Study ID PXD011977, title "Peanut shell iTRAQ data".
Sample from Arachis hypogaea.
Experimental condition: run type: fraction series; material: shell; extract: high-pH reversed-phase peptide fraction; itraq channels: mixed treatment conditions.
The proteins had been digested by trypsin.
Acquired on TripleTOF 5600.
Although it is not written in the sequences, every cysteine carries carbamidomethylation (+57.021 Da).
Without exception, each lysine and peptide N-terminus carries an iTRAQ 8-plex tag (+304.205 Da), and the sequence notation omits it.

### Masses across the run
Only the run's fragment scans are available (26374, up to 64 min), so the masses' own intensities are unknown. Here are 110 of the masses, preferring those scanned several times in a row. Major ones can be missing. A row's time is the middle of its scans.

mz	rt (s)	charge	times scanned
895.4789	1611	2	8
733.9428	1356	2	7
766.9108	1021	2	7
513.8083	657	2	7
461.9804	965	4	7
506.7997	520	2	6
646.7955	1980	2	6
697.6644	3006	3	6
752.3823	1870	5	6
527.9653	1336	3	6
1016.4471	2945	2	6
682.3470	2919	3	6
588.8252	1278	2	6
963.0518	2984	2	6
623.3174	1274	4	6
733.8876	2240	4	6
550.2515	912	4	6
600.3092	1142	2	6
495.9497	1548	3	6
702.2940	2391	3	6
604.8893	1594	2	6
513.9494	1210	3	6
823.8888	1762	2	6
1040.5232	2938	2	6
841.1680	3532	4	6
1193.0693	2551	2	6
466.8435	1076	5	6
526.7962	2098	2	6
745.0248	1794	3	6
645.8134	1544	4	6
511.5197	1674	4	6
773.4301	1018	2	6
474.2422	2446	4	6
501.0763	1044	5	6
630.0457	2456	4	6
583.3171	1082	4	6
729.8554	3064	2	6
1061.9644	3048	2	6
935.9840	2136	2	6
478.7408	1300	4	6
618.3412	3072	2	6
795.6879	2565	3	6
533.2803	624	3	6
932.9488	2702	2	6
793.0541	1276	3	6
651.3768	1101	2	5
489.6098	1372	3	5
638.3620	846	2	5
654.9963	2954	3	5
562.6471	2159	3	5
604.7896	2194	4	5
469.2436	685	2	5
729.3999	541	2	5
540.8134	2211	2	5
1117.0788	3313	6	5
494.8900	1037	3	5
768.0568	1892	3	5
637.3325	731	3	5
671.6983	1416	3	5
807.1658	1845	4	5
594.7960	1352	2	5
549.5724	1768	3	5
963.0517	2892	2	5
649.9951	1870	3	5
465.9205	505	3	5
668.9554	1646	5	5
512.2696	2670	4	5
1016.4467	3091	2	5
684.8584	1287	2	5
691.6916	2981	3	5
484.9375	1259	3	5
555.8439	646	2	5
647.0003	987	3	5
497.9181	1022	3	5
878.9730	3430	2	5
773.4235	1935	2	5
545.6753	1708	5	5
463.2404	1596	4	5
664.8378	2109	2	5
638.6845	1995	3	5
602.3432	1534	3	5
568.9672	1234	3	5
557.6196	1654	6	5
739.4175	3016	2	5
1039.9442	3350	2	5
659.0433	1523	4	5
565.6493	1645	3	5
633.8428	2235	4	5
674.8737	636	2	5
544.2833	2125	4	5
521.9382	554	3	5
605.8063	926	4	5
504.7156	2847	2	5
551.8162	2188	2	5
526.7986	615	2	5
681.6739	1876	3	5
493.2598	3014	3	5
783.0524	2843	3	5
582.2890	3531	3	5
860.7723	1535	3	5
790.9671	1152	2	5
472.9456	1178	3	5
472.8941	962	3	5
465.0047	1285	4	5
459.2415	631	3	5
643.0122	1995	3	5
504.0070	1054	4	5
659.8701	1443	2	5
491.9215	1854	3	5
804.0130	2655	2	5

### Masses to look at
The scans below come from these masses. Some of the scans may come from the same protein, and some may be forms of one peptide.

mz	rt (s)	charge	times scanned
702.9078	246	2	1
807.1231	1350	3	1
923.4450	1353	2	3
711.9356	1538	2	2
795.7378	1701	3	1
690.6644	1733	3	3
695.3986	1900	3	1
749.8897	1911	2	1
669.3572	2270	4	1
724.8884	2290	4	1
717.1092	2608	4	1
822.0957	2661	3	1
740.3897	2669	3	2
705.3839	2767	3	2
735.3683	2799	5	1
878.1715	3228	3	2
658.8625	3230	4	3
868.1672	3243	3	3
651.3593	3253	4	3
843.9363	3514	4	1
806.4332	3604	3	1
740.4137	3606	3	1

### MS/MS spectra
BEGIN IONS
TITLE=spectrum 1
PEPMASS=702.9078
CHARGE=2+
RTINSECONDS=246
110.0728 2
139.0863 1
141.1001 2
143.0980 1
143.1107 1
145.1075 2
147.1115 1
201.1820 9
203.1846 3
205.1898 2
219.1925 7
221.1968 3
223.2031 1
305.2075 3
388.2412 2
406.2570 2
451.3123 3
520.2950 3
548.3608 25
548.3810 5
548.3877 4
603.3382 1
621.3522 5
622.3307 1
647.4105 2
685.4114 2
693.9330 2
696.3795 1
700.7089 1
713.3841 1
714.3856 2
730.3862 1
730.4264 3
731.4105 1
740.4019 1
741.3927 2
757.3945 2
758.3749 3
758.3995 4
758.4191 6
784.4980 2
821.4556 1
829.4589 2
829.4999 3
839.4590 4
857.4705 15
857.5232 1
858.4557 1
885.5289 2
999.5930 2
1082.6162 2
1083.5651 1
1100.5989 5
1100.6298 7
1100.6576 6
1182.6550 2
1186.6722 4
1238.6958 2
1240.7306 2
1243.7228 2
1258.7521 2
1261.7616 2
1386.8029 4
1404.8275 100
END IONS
Sequences that fit:
- TNTHVPK: 99%
Peak labels: immonium H (110.0728) | b1 (406.2570) | y1 (451.3123) | b2 (520.2950) | y2 (548.3810) | b3-18 (603.3382) | b3 (621.3522) | precursor-18^2 (693.9330) | b4-18 (740.4019) | b4-17 (741.3927) | b4 (758.4191) | y4 (784.4980) | b5-18 (839.4590) | b5 (857.4705) | y5 (885.5289) | y6 (999.5930) | precursor (1404.8275)

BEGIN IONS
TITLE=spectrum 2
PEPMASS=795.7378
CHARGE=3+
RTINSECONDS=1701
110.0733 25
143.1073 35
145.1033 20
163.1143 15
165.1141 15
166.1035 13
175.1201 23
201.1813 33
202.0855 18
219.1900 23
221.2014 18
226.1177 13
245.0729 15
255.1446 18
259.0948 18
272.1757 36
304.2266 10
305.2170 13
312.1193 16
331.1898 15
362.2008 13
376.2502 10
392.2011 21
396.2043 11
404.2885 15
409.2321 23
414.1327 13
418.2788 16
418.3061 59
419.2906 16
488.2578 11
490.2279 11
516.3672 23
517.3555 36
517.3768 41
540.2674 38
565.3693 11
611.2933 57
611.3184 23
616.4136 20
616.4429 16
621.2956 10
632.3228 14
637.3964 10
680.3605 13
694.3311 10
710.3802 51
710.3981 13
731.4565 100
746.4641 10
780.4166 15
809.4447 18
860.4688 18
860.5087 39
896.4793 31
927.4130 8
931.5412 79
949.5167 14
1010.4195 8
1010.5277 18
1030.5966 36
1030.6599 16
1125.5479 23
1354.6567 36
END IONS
Sequences that fit:
- LVVDEAVNDDNSVVAMHPR isolated at M+1: 95%
Peak labels: immonium H (110.0733) | y1 (175.1201) | y2-17 (255.1446) | y2 (272.1757) | y3-17 (392.2011) | y3 (409.2321) | b2 (517.3555) | y4 (540.2674) | y5 (611.3184) | b3 (616.4429) | y6 (710.3802) | b4 (731.4565) | y7 (809.4447) | b5 (860.5087) | y8 (896.4793) | b6 (931.5412) | y9 (1010.5277) | b7 (1030.5966) | y10 (1125.5479)

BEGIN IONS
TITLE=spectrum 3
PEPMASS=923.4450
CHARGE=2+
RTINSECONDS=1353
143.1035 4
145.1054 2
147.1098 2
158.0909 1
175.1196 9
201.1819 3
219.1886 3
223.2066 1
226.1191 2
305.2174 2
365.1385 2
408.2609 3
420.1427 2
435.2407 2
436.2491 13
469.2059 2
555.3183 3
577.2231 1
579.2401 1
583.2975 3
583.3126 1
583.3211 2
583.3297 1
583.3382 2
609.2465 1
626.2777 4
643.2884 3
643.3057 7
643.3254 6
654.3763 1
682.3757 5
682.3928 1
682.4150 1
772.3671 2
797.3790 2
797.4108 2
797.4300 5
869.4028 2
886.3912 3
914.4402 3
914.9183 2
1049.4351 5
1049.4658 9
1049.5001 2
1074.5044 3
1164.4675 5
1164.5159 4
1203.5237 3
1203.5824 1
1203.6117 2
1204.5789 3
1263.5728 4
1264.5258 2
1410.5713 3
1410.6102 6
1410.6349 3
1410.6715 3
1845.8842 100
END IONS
Sequences that fit:
- MFVDYNEPQQDR: 99%
Peak labels: y1-17 (158.0909) | y1 (175.1196) | a1 (408.2609) | b1 (436.2491) | NEPQ internal (469.2059) | a2 (555.3183) | b2 (583.3211) | y5-17 (626.2777) | y5 (643.3254) | b3 (682.3928) | y6 (772.3671) | b4 (797.4108) | y7 (886.3912) | precursor-18^2 (914.4402) | precursor-17^2 (914.9183) | y8 (1049.4658) | b6 (1074.5044) | b7 (1203.5824) | y10 (1263.5728) | y11 (1410.6349) | b9-18 (1410.6715) | precursor (1845.8842)

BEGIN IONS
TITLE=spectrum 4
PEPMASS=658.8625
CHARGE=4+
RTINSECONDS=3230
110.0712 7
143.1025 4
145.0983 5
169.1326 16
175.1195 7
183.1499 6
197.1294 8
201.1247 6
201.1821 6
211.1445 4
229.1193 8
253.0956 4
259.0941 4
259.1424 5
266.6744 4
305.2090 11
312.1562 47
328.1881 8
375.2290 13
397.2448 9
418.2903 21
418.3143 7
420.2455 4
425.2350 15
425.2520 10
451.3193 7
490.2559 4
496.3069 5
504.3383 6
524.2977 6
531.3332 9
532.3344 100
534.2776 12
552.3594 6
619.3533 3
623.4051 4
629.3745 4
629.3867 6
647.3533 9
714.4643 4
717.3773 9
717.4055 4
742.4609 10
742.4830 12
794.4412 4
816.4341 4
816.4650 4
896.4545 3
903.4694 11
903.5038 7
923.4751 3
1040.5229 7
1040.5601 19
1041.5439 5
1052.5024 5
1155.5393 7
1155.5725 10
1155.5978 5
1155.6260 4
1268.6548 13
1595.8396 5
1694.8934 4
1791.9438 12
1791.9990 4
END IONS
Sequences that fit:
- INPLVPVDLVIDHSVQVDVTR: 99%
Peak labels: immonium H (110.0712) | VP-28 internal (169.1326) | y1 (175.1195) | PL-28 internal (183.1499) | VP internal (197.1294) | PL internal (211.1445) | DL internal (229.1193) | y2-17 (259.1424) | intact tag (305.2090) | PVD internal (312.1562) | y3 (375.2290) | b1 (418.2903) | PVDL internal (425.2350) | y4 (490.2559) | a2 (504.3383) | b2 (532.3344) | b3 (629.3867) | y6 (717.3773) | b4 (742.4830) | y7 (816.4650) | y8 (903.5038) | y9 (1040.5601) | y10 (1155.5725) | y11 (1268.6548) | y14 (1595.8396) | y15 (1694.8934) | y16 (1791.9438)

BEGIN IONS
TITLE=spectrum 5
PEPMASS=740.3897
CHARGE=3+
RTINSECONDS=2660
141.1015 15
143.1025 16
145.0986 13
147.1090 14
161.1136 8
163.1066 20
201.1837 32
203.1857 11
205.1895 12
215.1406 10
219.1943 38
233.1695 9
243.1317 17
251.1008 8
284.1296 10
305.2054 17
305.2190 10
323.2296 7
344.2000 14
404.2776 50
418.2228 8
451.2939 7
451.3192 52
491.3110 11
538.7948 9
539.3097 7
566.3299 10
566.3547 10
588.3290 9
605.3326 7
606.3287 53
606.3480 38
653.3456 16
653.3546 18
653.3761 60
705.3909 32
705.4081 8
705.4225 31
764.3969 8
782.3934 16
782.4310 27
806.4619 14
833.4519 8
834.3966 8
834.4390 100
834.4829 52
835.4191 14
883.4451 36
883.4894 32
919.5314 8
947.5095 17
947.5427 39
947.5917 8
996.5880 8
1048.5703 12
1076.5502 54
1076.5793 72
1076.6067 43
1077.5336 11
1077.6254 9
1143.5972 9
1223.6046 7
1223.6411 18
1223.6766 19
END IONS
Sequences that fit:
- VSDVELEFLTESDK: 99%
Peak labels: b1 (404.2776) | y1 (451.3192) | b2 (491.3110) | y2 (566.3547) | b3-18 (588.3290) | b3 (606.3480) | y3 (653.3761) | b4 (705.4081) | y4-18 (764.3969) | y4 (782.4310) | b5 (834.4390) | b6 (947.5427) | b7 (1076.5793) | y7 (1143.5972) | b8 (1223.6411)

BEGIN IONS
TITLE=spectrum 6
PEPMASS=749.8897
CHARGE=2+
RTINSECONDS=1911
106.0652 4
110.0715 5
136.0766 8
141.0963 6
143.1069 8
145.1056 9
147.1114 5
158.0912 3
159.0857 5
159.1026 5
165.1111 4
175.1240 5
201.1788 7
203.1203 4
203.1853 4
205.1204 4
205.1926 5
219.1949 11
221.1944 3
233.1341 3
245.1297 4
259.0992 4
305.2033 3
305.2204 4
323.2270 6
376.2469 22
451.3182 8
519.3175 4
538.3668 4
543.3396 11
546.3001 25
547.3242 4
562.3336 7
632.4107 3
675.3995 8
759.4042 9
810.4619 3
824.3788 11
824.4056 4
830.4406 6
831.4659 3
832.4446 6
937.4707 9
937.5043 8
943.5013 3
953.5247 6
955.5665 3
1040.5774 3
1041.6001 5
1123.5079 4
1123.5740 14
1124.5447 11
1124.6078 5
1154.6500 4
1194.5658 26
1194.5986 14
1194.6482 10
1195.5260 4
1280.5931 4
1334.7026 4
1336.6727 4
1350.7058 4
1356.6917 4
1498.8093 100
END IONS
Sequences that fit:
- AWLYDNLGSR: 90%
Peak labels: immonium Y (136.0766) | y1-17 (158.0912) | b1 (376.2469) | y5 (546.3001) | b2 (562.3336) | y7 (824.3788) | y8 (937.4707) | y9 (1123.5740)

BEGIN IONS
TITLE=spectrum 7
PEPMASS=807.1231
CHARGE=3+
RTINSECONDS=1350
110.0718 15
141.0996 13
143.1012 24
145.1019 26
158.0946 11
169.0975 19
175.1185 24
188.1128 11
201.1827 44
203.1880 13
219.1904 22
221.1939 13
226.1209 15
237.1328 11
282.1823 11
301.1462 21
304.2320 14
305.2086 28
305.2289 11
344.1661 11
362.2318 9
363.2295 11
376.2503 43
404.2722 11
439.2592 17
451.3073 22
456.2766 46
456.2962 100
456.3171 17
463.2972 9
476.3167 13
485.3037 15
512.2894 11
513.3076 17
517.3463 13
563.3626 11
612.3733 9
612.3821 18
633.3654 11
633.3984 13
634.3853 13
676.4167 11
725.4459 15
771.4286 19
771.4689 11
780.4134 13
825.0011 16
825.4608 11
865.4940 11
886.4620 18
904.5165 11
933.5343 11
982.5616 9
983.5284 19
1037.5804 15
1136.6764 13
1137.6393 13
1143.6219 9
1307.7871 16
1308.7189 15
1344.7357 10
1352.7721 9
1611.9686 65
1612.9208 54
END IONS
Sequences that fit:
- AHVIVIGATNRPN[Deamidated]SIDPALR: 90%
Peak labels: immonium H (110.0718) | y1-17 (158.0946) | y1 (175.1185) | PAL internal (282.1823) | b4^2 (363.2295) | b1 (376.2503) | y4-17 (439.2592) | y4 (456.2962) | b2 (513.3076) | b3 (612.3733) | y7 (771.4286) | y8 (886.4620) | y17^2 (904.5165) | b16^2 (982.5616) | y9 (983.5284)

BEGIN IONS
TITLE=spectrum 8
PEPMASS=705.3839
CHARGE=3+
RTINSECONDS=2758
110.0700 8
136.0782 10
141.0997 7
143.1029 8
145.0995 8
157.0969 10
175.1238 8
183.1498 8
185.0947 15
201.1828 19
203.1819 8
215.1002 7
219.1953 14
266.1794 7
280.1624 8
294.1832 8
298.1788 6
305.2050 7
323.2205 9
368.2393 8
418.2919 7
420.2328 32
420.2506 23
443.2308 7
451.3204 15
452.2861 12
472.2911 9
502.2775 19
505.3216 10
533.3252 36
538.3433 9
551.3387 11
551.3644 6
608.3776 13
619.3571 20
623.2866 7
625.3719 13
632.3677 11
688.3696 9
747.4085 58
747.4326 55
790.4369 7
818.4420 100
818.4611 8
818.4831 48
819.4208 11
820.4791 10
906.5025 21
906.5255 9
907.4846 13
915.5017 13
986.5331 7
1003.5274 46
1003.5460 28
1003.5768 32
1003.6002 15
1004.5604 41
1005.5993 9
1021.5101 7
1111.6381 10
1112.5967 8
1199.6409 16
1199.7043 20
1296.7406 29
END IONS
Sequences that fit:
- DIVDAPPVPSLSFSPLR: 99%
Peak labels: PPV internal (294.1832) | PSL internal (298.1788) | b1 (420.2328) | y4 (472.2911) | y9^2 (502.2775) | a2 (505.3216) | b2 (533.3252) | y5 (619.3571) | y6-18 (688.3696) | b4 (747.4085) | b5 (818.4611) | y8 (906.5025) | b6 (915.5017) | y9-17 (986.5331) | y9 (1003.5460) | b8 (1111.6381) | y12 (1296.7406)

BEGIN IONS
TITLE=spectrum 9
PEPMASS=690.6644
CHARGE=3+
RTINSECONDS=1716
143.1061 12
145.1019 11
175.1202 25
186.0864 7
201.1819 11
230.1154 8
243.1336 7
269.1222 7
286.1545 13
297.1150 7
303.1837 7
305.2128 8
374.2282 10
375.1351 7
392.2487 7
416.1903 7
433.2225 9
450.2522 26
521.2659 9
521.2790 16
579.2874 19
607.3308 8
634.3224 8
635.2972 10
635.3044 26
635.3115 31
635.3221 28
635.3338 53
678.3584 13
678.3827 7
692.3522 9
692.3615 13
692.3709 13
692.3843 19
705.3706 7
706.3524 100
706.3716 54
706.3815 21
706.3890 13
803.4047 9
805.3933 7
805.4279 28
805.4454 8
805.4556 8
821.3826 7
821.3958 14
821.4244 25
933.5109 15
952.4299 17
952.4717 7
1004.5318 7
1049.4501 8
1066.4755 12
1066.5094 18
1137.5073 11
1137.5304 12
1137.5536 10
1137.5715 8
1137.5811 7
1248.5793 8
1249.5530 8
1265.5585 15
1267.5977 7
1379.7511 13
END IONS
Sequences that fit:
- SENAVQANMELEFQR: 99%
Peak labels: y1 (175.1202) | y2-17 (286.1545) | y2 (303.1837) | intact tag (305.2128) | NME internal (375.1351) | b1 (392.2487) | y3-17 (433.2225) | y3 (450.2522) | b2 (521.2790) | y4 (579.2874) | a3 (607.3308) | b3 (635.3338) | y5 (692.3709) | b4 (706.3716) | y6-18 (803.4047) | b5 (805.4279) | y6 (821.4244) | b6 (933.5109) | y7 (952.4717) | b7 (1004.5318) | y8 (1066.5094) | y9 (1137.5304) | y10-17 (1248.5793)

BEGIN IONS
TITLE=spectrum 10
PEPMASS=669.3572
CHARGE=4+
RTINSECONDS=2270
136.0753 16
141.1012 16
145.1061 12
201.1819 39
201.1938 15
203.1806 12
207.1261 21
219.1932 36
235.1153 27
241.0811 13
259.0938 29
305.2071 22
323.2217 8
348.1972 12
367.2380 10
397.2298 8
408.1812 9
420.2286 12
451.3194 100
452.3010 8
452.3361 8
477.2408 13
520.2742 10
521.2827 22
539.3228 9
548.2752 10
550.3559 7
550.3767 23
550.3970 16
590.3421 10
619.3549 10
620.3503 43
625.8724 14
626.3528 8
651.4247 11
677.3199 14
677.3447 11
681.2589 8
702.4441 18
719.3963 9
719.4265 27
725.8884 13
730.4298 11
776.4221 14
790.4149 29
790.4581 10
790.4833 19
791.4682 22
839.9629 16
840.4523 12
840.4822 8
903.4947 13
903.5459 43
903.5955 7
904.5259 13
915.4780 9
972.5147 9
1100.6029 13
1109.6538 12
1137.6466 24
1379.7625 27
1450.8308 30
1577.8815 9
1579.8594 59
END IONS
Sequences that fit:
- SEVVALPHLEAEVEESTVK: 99%
Peak labels: y1 (451.3194) | PHLE internal (477.2408) | b2 (521.2827) | y2 (550.3767) | b3 (620.3503) | b9^2 (625.8724) | y3 (651.4247) | PHLEAE internal (677.3199) | b4 (719.4265) | b12^2 (790.4149) | b5 (790.4581) | b13^2 (839.9629) | b6 (903.5459) | a8 (1109.6538) | b8 (1137.6466) | b10 (1379.7625) | b11 (1450.8308) | b12 (1579.8594)

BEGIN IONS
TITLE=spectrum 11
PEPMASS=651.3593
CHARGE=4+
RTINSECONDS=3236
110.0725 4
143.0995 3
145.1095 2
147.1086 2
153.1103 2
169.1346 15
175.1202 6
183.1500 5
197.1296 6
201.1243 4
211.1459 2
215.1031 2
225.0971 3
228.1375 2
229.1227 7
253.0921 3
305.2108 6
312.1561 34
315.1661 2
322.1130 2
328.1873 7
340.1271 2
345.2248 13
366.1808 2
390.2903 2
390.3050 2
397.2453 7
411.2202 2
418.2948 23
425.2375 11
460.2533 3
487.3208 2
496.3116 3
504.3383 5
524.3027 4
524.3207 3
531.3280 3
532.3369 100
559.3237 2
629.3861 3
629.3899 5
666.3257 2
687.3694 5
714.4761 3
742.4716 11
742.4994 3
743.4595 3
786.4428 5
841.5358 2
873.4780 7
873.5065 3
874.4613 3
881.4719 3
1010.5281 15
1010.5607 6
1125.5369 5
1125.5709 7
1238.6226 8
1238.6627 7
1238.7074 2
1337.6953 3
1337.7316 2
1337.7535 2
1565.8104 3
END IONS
Sequences that fit:
- INPLVPVDLVIDHSVQVDVAR: 99%
Peak labels: immonium H (110.0725) | VP-28 internal (169.1346) | y1 (175.1202) | VP internal (197.1296) | VD internal (215.1031) | HS internal (225.0971) | DH internal (253.0921) | intact tag (305.2108) | PVD internal (312.1561) | SVQ internal (315.1661) | VDL internal (328.1873) | y3 (345.2248) | a1 (390.3050) | VPVD internal (411.2202) | b1 (418.2948) | PVDL internal (425.2375) | y4 (460.2533) | a2 (504.3383) | PVDLV internal (524.3027) | b2 (532.3369) | y5 (559.3237) | b3 (629.3899) | y6 (687.3694) | a4 (714.4761) | b4 (742.4716) | y7 (786.4428) | b5 (841.5358) | y8 (873.4780) | y16^2 (881.4719) | y9 (1010.5281) | y10 (1125.5709) | y11 (1238.6627) | y12 (1337.7316) | y14 (1565.8104)

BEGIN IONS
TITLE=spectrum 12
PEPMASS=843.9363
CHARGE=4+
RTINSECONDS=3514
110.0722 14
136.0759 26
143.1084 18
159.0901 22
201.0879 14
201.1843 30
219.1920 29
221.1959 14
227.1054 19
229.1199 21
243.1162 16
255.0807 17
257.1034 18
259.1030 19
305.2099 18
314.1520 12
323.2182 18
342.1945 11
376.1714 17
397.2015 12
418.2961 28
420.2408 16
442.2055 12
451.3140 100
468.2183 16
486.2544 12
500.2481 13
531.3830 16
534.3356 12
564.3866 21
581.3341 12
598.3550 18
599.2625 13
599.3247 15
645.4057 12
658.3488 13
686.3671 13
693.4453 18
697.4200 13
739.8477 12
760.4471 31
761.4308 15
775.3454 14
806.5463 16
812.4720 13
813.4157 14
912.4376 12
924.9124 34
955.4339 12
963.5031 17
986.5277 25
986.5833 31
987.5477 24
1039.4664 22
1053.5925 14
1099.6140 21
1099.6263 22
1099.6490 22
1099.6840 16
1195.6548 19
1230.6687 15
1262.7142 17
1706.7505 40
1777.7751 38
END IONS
Sequences that fit:
- ILNDPELMAAFSDPEVMAALQDVM[Oxidation]K: 90%
Peak labels: intact tag (305.2099) | b1 (418.2961) | y1 (451.3140) | b2 (531.3830) | y2-17 (581.3341) | y2 (598.3550) | y3 (697.4200) | b4 (760.4471) | b6 (986.5277) | y6 (1053.5925) | b7 (1099.6263) | y8 (1195.6548) | b8 (1230.6687)

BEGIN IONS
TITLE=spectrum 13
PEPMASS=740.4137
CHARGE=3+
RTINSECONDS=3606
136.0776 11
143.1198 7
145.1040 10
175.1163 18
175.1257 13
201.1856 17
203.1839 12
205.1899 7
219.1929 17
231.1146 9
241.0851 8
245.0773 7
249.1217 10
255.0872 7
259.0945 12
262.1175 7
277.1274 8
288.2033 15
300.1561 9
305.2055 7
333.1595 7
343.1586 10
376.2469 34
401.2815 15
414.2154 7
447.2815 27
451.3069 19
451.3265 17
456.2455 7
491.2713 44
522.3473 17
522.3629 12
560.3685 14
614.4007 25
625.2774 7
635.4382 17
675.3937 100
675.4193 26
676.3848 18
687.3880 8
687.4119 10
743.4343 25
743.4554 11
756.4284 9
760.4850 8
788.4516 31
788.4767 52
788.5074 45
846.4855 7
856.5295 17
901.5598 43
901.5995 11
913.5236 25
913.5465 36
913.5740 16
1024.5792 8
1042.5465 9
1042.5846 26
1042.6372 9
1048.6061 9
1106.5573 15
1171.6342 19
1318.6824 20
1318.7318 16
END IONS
Sequences that fit:
- AALDLIFEEGLENVIIR: 99%
Peak labels: y1 (175.1163) | y2 (288.2033) | ALD internal (300.1561) | ENV internal (343.1586) | b1 (376.2469) | y3 (401.2815) | b2 (447.2815) | LENV internal (456.2455) | b3 (560.3685) | y5 (614.4007) | b4 (675.3937) | y6 (743.4343) | a5 (760.4850) | b5 (788.4767) | y7 (856.5295) | b6 (901.5598) | y16-18^2 (913.5236) | y8 (913.5465) | y9-18 (1024.5792) | y9 (1042.5846) | y10 (1171.6342) | y11 (1318.6824)

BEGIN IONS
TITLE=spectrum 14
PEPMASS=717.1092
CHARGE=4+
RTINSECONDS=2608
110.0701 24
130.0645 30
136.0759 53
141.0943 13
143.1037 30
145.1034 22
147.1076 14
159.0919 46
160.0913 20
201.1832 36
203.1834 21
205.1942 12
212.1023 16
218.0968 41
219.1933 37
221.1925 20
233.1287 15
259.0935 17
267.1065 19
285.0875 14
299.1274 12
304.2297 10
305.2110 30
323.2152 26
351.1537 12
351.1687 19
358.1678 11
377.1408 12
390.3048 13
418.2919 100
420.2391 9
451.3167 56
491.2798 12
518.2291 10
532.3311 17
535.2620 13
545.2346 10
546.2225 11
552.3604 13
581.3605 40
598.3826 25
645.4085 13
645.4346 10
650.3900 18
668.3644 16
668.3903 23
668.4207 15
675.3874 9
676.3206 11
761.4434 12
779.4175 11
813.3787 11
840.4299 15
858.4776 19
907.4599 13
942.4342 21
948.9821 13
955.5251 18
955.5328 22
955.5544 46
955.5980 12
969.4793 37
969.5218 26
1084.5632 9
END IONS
Sequences that fit:
- LYSWDPNSTYIHEPPYFK: 90%
Peak labels: immonium H (110.0701) | immonium Y (136.0759) | immonium W (159.0919) | intact tag (305.2110) | a1 (390.3048) | b1 (418.2919) | y1 (451.3167) | b2 (581.3605) | y2 (598.3826) | b3-18 (650.3900) | b3 (668.3903) | PNSTYI internal (676.3206) | y3 (761.4434) | y13^2 (948.9821) | y5 (955.5544) | b5 (969.4793)

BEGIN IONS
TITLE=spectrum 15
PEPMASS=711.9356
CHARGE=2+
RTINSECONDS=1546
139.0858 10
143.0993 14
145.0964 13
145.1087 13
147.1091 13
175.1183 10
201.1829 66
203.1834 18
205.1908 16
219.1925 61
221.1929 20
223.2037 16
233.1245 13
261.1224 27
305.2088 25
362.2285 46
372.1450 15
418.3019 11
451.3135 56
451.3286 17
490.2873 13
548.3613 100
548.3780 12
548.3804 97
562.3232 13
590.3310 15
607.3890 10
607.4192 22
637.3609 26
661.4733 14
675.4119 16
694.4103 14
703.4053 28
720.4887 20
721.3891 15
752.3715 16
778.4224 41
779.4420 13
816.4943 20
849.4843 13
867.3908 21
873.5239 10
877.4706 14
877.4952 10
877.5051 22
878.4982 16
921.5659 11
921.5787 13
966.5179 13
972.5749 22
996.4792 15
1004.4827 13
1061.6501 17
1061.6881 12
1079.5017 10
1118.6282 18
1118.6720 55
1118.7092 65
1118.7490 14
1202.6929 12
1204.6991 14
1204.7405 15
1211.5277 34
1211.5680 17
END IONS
Sequences that fit:
- GPMLLGVK: 98%
Peak labels: b1 (362.2285) | y1 (451.3135) | a3 (562.3232) | b3 (590.3310) | y3 (607.4192) | a4 (675.4119) | b4 (703.4053) | y4 (720.4887) | b5 (816.4943) | b6 (873.5239) | b7 (972.5749) | y7 (1061.6881)

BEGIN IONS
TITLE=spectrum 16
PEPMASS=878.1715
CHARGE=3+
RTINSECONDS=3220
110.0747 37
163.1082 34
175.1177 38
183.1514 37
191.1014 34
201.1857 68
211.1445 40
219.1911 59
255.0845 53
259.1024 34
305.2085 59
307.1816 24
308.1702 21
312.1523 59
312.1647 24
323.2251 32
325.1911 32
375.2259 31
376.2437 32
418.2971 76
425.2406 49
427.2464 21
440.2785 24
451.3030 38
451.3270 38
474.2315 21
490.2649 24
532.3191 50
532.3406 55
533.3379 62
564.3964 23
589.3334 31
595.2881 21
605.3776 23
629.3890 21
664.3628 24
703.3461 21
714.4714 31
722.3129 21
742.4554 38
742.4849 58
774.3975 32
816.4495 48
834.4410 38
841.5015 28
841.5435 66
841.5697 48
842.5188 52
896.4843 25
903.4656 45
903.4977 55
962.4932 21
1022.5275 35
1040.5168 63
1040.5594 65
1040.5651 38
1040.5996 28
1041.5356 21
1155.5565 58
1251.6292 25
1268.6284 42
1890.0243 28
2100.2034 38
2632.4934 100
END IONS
Same neutral mass as scan 4, at another charge and at about the same time. Recurring here: that scan's b3, b4, y1, y4, y7, y8, y9 and y10.
Sequences that fit:
- INPLVPVDLVIDHSVQVDVTR: 99%
Peak labels: y1 (175.1177) | b1 (418.2971) | PVDL internal (425.2406) | y4 (490.2649) | b2 (532.3406) | y5 (589.3334) | b3 (629.3890) | b4 (742.4849) | y7 (816.4495) | b5 (841.5435) | y16^2 (896.4843) | y8 (903.4977) | y9-18 (1022.5275) | y9 (1040.5594) | y10 (1155.5565) | y11-17 (1251.6292) | precursor (2632.4934)

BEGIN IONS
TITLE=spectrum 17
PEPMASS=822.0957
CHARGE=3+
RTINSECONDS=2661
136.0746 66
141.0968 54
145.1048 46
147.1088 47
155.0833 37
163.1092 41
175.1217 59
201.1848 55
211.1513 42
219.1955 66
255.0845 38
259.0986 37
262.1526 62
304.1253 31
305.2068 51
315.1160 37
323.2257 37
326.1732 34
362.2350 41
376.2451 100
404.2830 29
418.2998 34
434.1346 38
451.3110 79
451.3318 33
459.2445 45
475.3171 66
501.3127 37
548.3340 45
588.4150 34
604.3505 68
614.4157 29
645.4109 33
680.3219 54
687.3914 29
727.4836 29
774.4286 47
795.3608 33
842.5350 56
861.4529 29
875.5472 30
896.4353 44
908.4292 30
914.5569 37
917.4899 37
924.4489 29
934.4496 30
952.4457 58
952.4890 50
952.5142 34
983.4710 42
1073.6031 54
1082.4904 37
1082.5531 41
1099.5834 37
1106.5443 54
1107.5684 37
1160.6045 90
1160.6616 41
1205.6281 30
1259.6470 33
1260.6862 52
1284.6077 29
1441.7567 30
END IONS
Sequences that fit:
- AVETSCPGVVSCADILALAAR: 99%
Peak labels: y1 (175.1217) | b1 (376.2451) | SCAD internal (434.1346) | b2 (475.3171) | y5 (501.3127) | b3 (604.3505) | b4-18 (687.3914) | y7 (727.4836) | b5-18 (774.4286) | b6-18 (934.4496) | b6 (952.4890) | b8 (1106.5443) | y11 (1160.6045) | b9 (1205.6281)

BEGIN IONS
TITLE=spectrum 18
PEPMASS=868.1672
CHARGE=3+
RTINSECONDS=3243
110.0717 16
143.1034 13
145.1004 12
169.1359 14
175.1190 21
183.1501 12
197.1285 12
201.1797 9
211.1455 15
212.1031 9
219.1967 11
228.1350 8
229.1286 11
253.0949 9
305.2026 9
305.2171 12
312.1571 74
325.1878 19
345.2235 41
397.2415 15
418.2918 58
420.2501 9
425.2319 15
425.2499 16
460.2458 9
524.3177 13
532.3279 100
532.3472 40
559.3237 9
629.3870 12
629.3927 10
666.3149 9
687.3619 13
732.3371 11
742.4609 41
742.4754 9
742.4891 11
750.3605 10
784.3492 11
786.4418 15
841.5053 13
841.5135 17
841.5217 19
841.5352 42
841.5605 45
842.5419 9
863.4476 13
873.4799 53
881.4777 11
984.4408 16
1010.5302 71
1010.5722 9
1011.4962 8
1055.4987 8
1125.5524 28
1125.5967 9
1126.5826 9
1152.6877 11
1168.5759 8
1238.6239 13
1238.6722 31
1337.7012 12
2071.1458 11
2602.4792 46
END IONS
Same neutral mass as scan 11, in a different charge state and at about the same time. The peaks in common include scan 11's y4, y5, y7, y8, y9, y10, y11 and y16^2.
Sequences that fit:
- INPLVPVDLVIDHSVQVDVAR: 99%
Peak labels: immonium H (110.0717) | y1 (175.1190) | y2-17 (229.1286) | PVD internal (312.1571) | NPL internal (325.1878) | y3 (345.2235) | b1 (418.2918) | y4 (460.2458) | b2 (532.3472) | y5 (559.3237) | b3 (629.3927) | b4 (742.4754) | y7 (786.4418) | b5 (841.5352) | b5 isotope (842.5419) | y8 (873.4799) | y16^2 (881.4777) | y9 (1010.5302) | y10 (1125.5524) | b8 (1152.6877) | y11 (1238.6722) | y12 (1337.7012) | y19 (2071.1458) | precursor (2602.4792)

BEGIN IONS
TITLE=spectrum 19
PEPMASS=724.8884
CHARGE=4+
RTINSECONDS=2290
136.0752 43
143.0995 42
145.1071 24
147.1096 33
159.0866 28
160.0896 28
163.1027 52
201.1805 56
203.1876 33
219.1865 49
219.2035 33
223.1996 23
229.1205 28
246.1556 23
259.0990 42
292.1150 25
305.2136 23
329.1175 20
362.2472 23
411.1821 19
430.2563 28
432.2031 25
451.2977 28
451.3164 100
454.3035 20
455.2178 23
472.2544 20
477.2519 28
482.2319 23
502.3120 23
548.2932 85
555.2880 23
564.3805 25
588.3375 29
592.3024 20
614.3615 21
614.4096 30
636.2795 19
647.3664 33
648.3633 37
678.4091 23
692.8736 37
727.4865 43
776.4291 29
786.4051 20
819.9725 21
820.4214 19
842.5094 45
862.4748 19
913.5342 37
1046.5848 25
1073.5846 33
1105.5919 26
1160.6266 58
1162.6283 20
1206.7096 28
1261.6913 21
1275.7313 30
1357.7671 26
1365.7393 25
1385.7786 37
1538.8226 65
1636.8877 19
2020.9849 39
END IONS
Compared with scan 17, the neutral mass is about 432.26 Da heavier. Shared peaks include scan 17's y7 and y11. Shifted by that mass: scan 17's b8 to 1538.8226 (b9 here).
Sequences that fit:
- KAVETSCPGVVSCADILALAAR: 90%
Peak labels: y2 (246.1556) | intact tag (305.2136) | y6 (614.4096) | y7 (727.4865) | y8 (842.5094) | y9 (913.5342) | y10 (1073.5846) | y11 (1160.6266) | b6-18 (1206.7096) | b9 (1538.8226)

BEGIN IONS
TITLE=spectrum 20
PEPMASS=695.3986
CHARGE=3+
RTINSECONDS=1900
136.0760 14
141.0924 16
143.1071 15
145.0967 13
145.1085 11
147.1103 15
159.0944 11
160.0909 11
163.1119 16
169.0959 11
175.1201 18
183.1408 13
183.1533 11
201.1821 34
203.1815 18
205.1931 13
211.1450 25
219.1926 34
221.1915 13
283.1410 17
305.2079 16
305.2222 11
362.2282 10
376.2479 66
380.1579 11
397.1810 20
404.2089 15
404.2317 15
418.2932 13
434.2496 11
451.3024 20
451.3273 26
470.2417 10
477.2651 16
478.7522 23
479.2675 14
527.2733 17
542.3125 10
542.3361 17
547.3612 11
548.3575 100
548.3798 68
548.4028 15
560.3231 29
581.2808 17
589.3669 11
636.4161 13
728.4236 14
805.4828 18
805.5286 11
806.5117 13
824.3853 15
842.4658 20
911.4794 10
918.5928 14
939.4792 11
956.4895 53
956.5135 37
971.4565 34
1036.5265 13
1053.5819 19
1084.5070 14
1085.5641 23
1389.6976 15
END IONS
Sequences that fit:
- APSPANNPLLGSLPK: 99%
Peak labels: PAN internal (283.1410) | b1 (376.2479) | PANN internal (397.1810) | y2 (548.3798) | b5 (728.4236) | b6 (842.4658) | y6 (918.5928) | b7-17 (939.4792) | b7 (956.5135) | b8-17 (1036.5265) | b8 (1053.5819)

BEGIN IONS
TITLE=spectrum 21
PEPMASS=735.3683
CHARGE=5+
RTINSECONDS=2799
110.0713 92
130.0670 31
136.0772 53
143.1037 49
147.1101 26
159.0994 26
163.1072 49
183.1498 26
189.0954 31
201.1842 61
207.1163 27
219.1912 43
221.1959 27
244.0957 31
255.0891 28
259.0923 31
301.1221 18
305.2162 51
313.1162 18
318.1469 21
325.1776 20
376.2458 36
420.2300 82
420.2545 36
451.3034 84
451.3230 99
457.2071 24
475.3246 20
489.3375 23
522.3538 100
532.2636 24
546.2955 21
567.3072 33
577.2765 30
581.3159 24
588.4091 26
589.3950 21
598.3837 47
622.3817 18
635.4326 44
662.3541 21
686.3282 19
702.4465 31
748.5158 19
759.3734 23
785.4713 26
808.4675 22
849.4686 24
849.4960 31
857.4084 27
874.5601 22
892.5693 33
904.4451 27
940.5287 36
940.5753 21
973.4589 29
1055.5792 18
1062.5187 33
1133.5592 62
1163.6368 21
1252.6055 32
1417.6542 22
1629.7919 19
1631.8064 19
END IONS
Sequences that fit:
- N[Deamidated]FHGSVDAFHVNTVDTTGAGDSFVGSLLAK: 90%
Peak labels: immonium H (110.0713) | y1 (451.3230) | y2 (522.3538) | b2 (567.3072) | y3 (635.4326) | y4 (748.5158) | b19^3 (759.3734) | b13-18^2 (857.4084) | y6-18 (874.5601) | y6 (892.5693) | b15^2 (973.4589) | b7 (1062.5187) | b8 (1133.5592) | b10 (1417.6542)

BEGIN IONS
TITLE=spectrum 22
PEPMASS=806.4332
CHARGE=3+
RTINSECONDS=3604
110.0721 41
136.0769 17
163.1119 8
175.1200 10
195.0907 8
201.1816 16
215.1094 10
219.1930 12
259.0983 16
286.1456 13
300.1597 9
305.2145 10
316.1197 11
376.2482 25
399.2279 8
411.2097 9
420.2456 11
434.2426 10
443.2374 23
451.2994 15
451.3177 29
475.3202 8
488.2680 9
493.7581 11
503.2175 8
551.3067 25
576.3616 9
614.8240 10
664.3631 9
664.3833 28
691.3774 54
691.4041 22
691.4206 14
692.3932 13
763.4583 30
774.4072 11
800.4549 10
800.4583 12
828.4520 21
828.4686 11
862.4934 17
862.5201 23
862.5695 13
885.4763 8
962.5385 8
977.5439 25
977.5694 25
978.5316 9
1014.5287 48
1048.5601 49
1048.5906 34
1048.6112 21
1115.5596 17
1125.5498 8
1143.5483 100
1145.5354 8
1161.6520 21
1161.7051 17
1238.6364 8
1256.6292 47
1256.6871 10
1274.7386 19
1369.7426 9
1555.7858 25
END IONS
Sequences that fit:
- AVTDHGEELIADVVLFATGR: 99%
Peak labels: immonium H (110.0721) | y1 (175.1200) | intact tag (305.2145) | b1 (376.2482) | IADV internal (399.2279) | b6-18^2 (434.2426) | b6^2 (443.2374) | b2 (475.3202) | b3 (576.3616) | y6 (664.3833) | b4 (691.4041) | y7 (763.4583) | a5 (800.4583) | b5 (828.4520) | y8 (862.5201) | b6 (885.4763) | y9 (977.5439) | b7 (1014.5287) | y10 (1048.5906) | a8 (1115.5596) | b8-18 (1125.5498) | b8 (1143.5483) | y11 (1161.6520) | b9-18 (1238.6364) | b9 (1256.6292) | y12 (1274.7386) | b10 (1369.7426) | b12 (1555.7858)

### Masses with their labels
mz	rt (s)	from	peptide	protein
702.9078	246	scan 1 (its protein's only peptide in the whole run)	TNTHVPK	inositol-3-phosphate synthase (A0A444ZX63) (rests on one peptide)
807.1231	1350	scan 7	AHVIVIGATNRPN[Deamidated]SIDPALR	Cell division cycle protein 48 (A0A445CRD7)
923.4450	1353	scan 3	MFVDYNEPQQDR	Aconitate hydratase (A0A445E1C3)
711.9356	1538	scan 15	GPMLLGVK	Aconitate hydratase (A0A445E1C3)
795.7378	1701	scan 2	LVVDEAVNDDNSVVAMHPR isolated at M+1	a variant or close relative of Cell division cycle protein 48 (A0A445CRD7)
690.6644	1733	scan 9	SENAVQANMELEFQR	Aconitate hydratase (A0A445E1C3)
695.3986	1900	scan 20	APSPANNPLLGSLPK	CTLH domain-containing protein (A0A445BQL9)
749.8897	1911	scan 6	AWLYDNLGSR	CTLH domain-containing protein (A0A445BQL9)
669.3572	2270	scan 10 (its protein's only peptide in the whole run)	SEVVALPHLEAEVEESTVK	Transmembrane protein (A0A445BGE7) (rests on one peptide)
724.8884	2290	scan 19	KAVETSCPGVVSCADILALAAR	Peroxidase (A0A444WUN0)
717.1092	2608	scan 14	LYSWDPNSTYIHEPPYFK	a variant or close relative of Aconitate hydratase (A0A445E1C3)
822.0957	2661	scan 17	AVETSCPGVVSCADILALAAR	Peroxidase (A0A444WUN0)
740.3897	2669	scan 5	VSDVELEFLTESDK	fructokinase (A0A444Y8R8)
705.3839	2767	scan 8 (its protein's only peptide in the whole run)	DIVDAPPVPSLSFSPLR	Probable glutamyl endopeptidase, chloroplastic (A0A445CMP0) (rests on one peptide)
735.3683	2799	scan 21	N[Deamidated]FHGSVDAFHVNTVDTTGAGDSFVGSLLAK	fructokinase (A0A444Y8R8)
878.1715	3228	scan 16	INPLVPVDLVIDHSVQVDVTR	a variant or close relative of Aconitate hydratase (A0A445E1C3)
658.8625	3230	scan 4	INPLVPVDLVIDHSVQVDVTR	a variant or close relative of Aconitate hydratase (A0A445E1C3)
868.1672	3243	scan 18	INPLVPVDLVIDHSVQVDVAR	Aconitate hydratase (A0A445E1C3)
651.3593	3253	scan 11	INPLVPVDLVIDHSVQVDVAR	Aconitate hydratase (A0A445E1C3)
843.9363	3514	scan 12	ILNDPELMAAFSDPEVMAALQDVM[Oxidation]K	STI1 domain-containing protein (A0A445ERB3)
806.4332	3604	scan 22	AVTDHGEELIADVVLFATGR	a variant or close relative of Glutathione reductase (A0A445CYF4)
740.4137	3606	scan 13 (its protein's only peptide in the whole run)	AALDLIFEEGLENVIIR	Aminotransferase class V domain-containing protein (A0A445C415) (rests on one peptide)

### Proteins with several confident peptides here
- Scans 2 and 7: 2 peptides of Cell division cycle protein 48 (Ahy_A06g028577, A0A445CRD7) or of its close relatives.
- Scans 3, 4, 9, 11, 14, 15, 16 and 18: 6 peptides of Aconitate hydratase (Ahy_A03g015651, A0A445E1C3) or of its close relatives.
- Scans 5 and 21: 2 peptides of fructokinase (Ahy_B08g094306, A0A444Y8R8). These scans cover residues 205-218 and 250-279 of its 330 residues.
- Scans 6 and 20: 2 peptides of CTLH domain-containing protein (Ahy_A09g046666, A0A445BQL9). These scans cover residues 212-226 and 537-546 of its 1138 residues.
- Scans 17 and 19: 2 peptides of Peroxidase (Ahy_Scaffold1g107154, A0A444WUN0). These scans cover residues 105-126 of its 316 residues.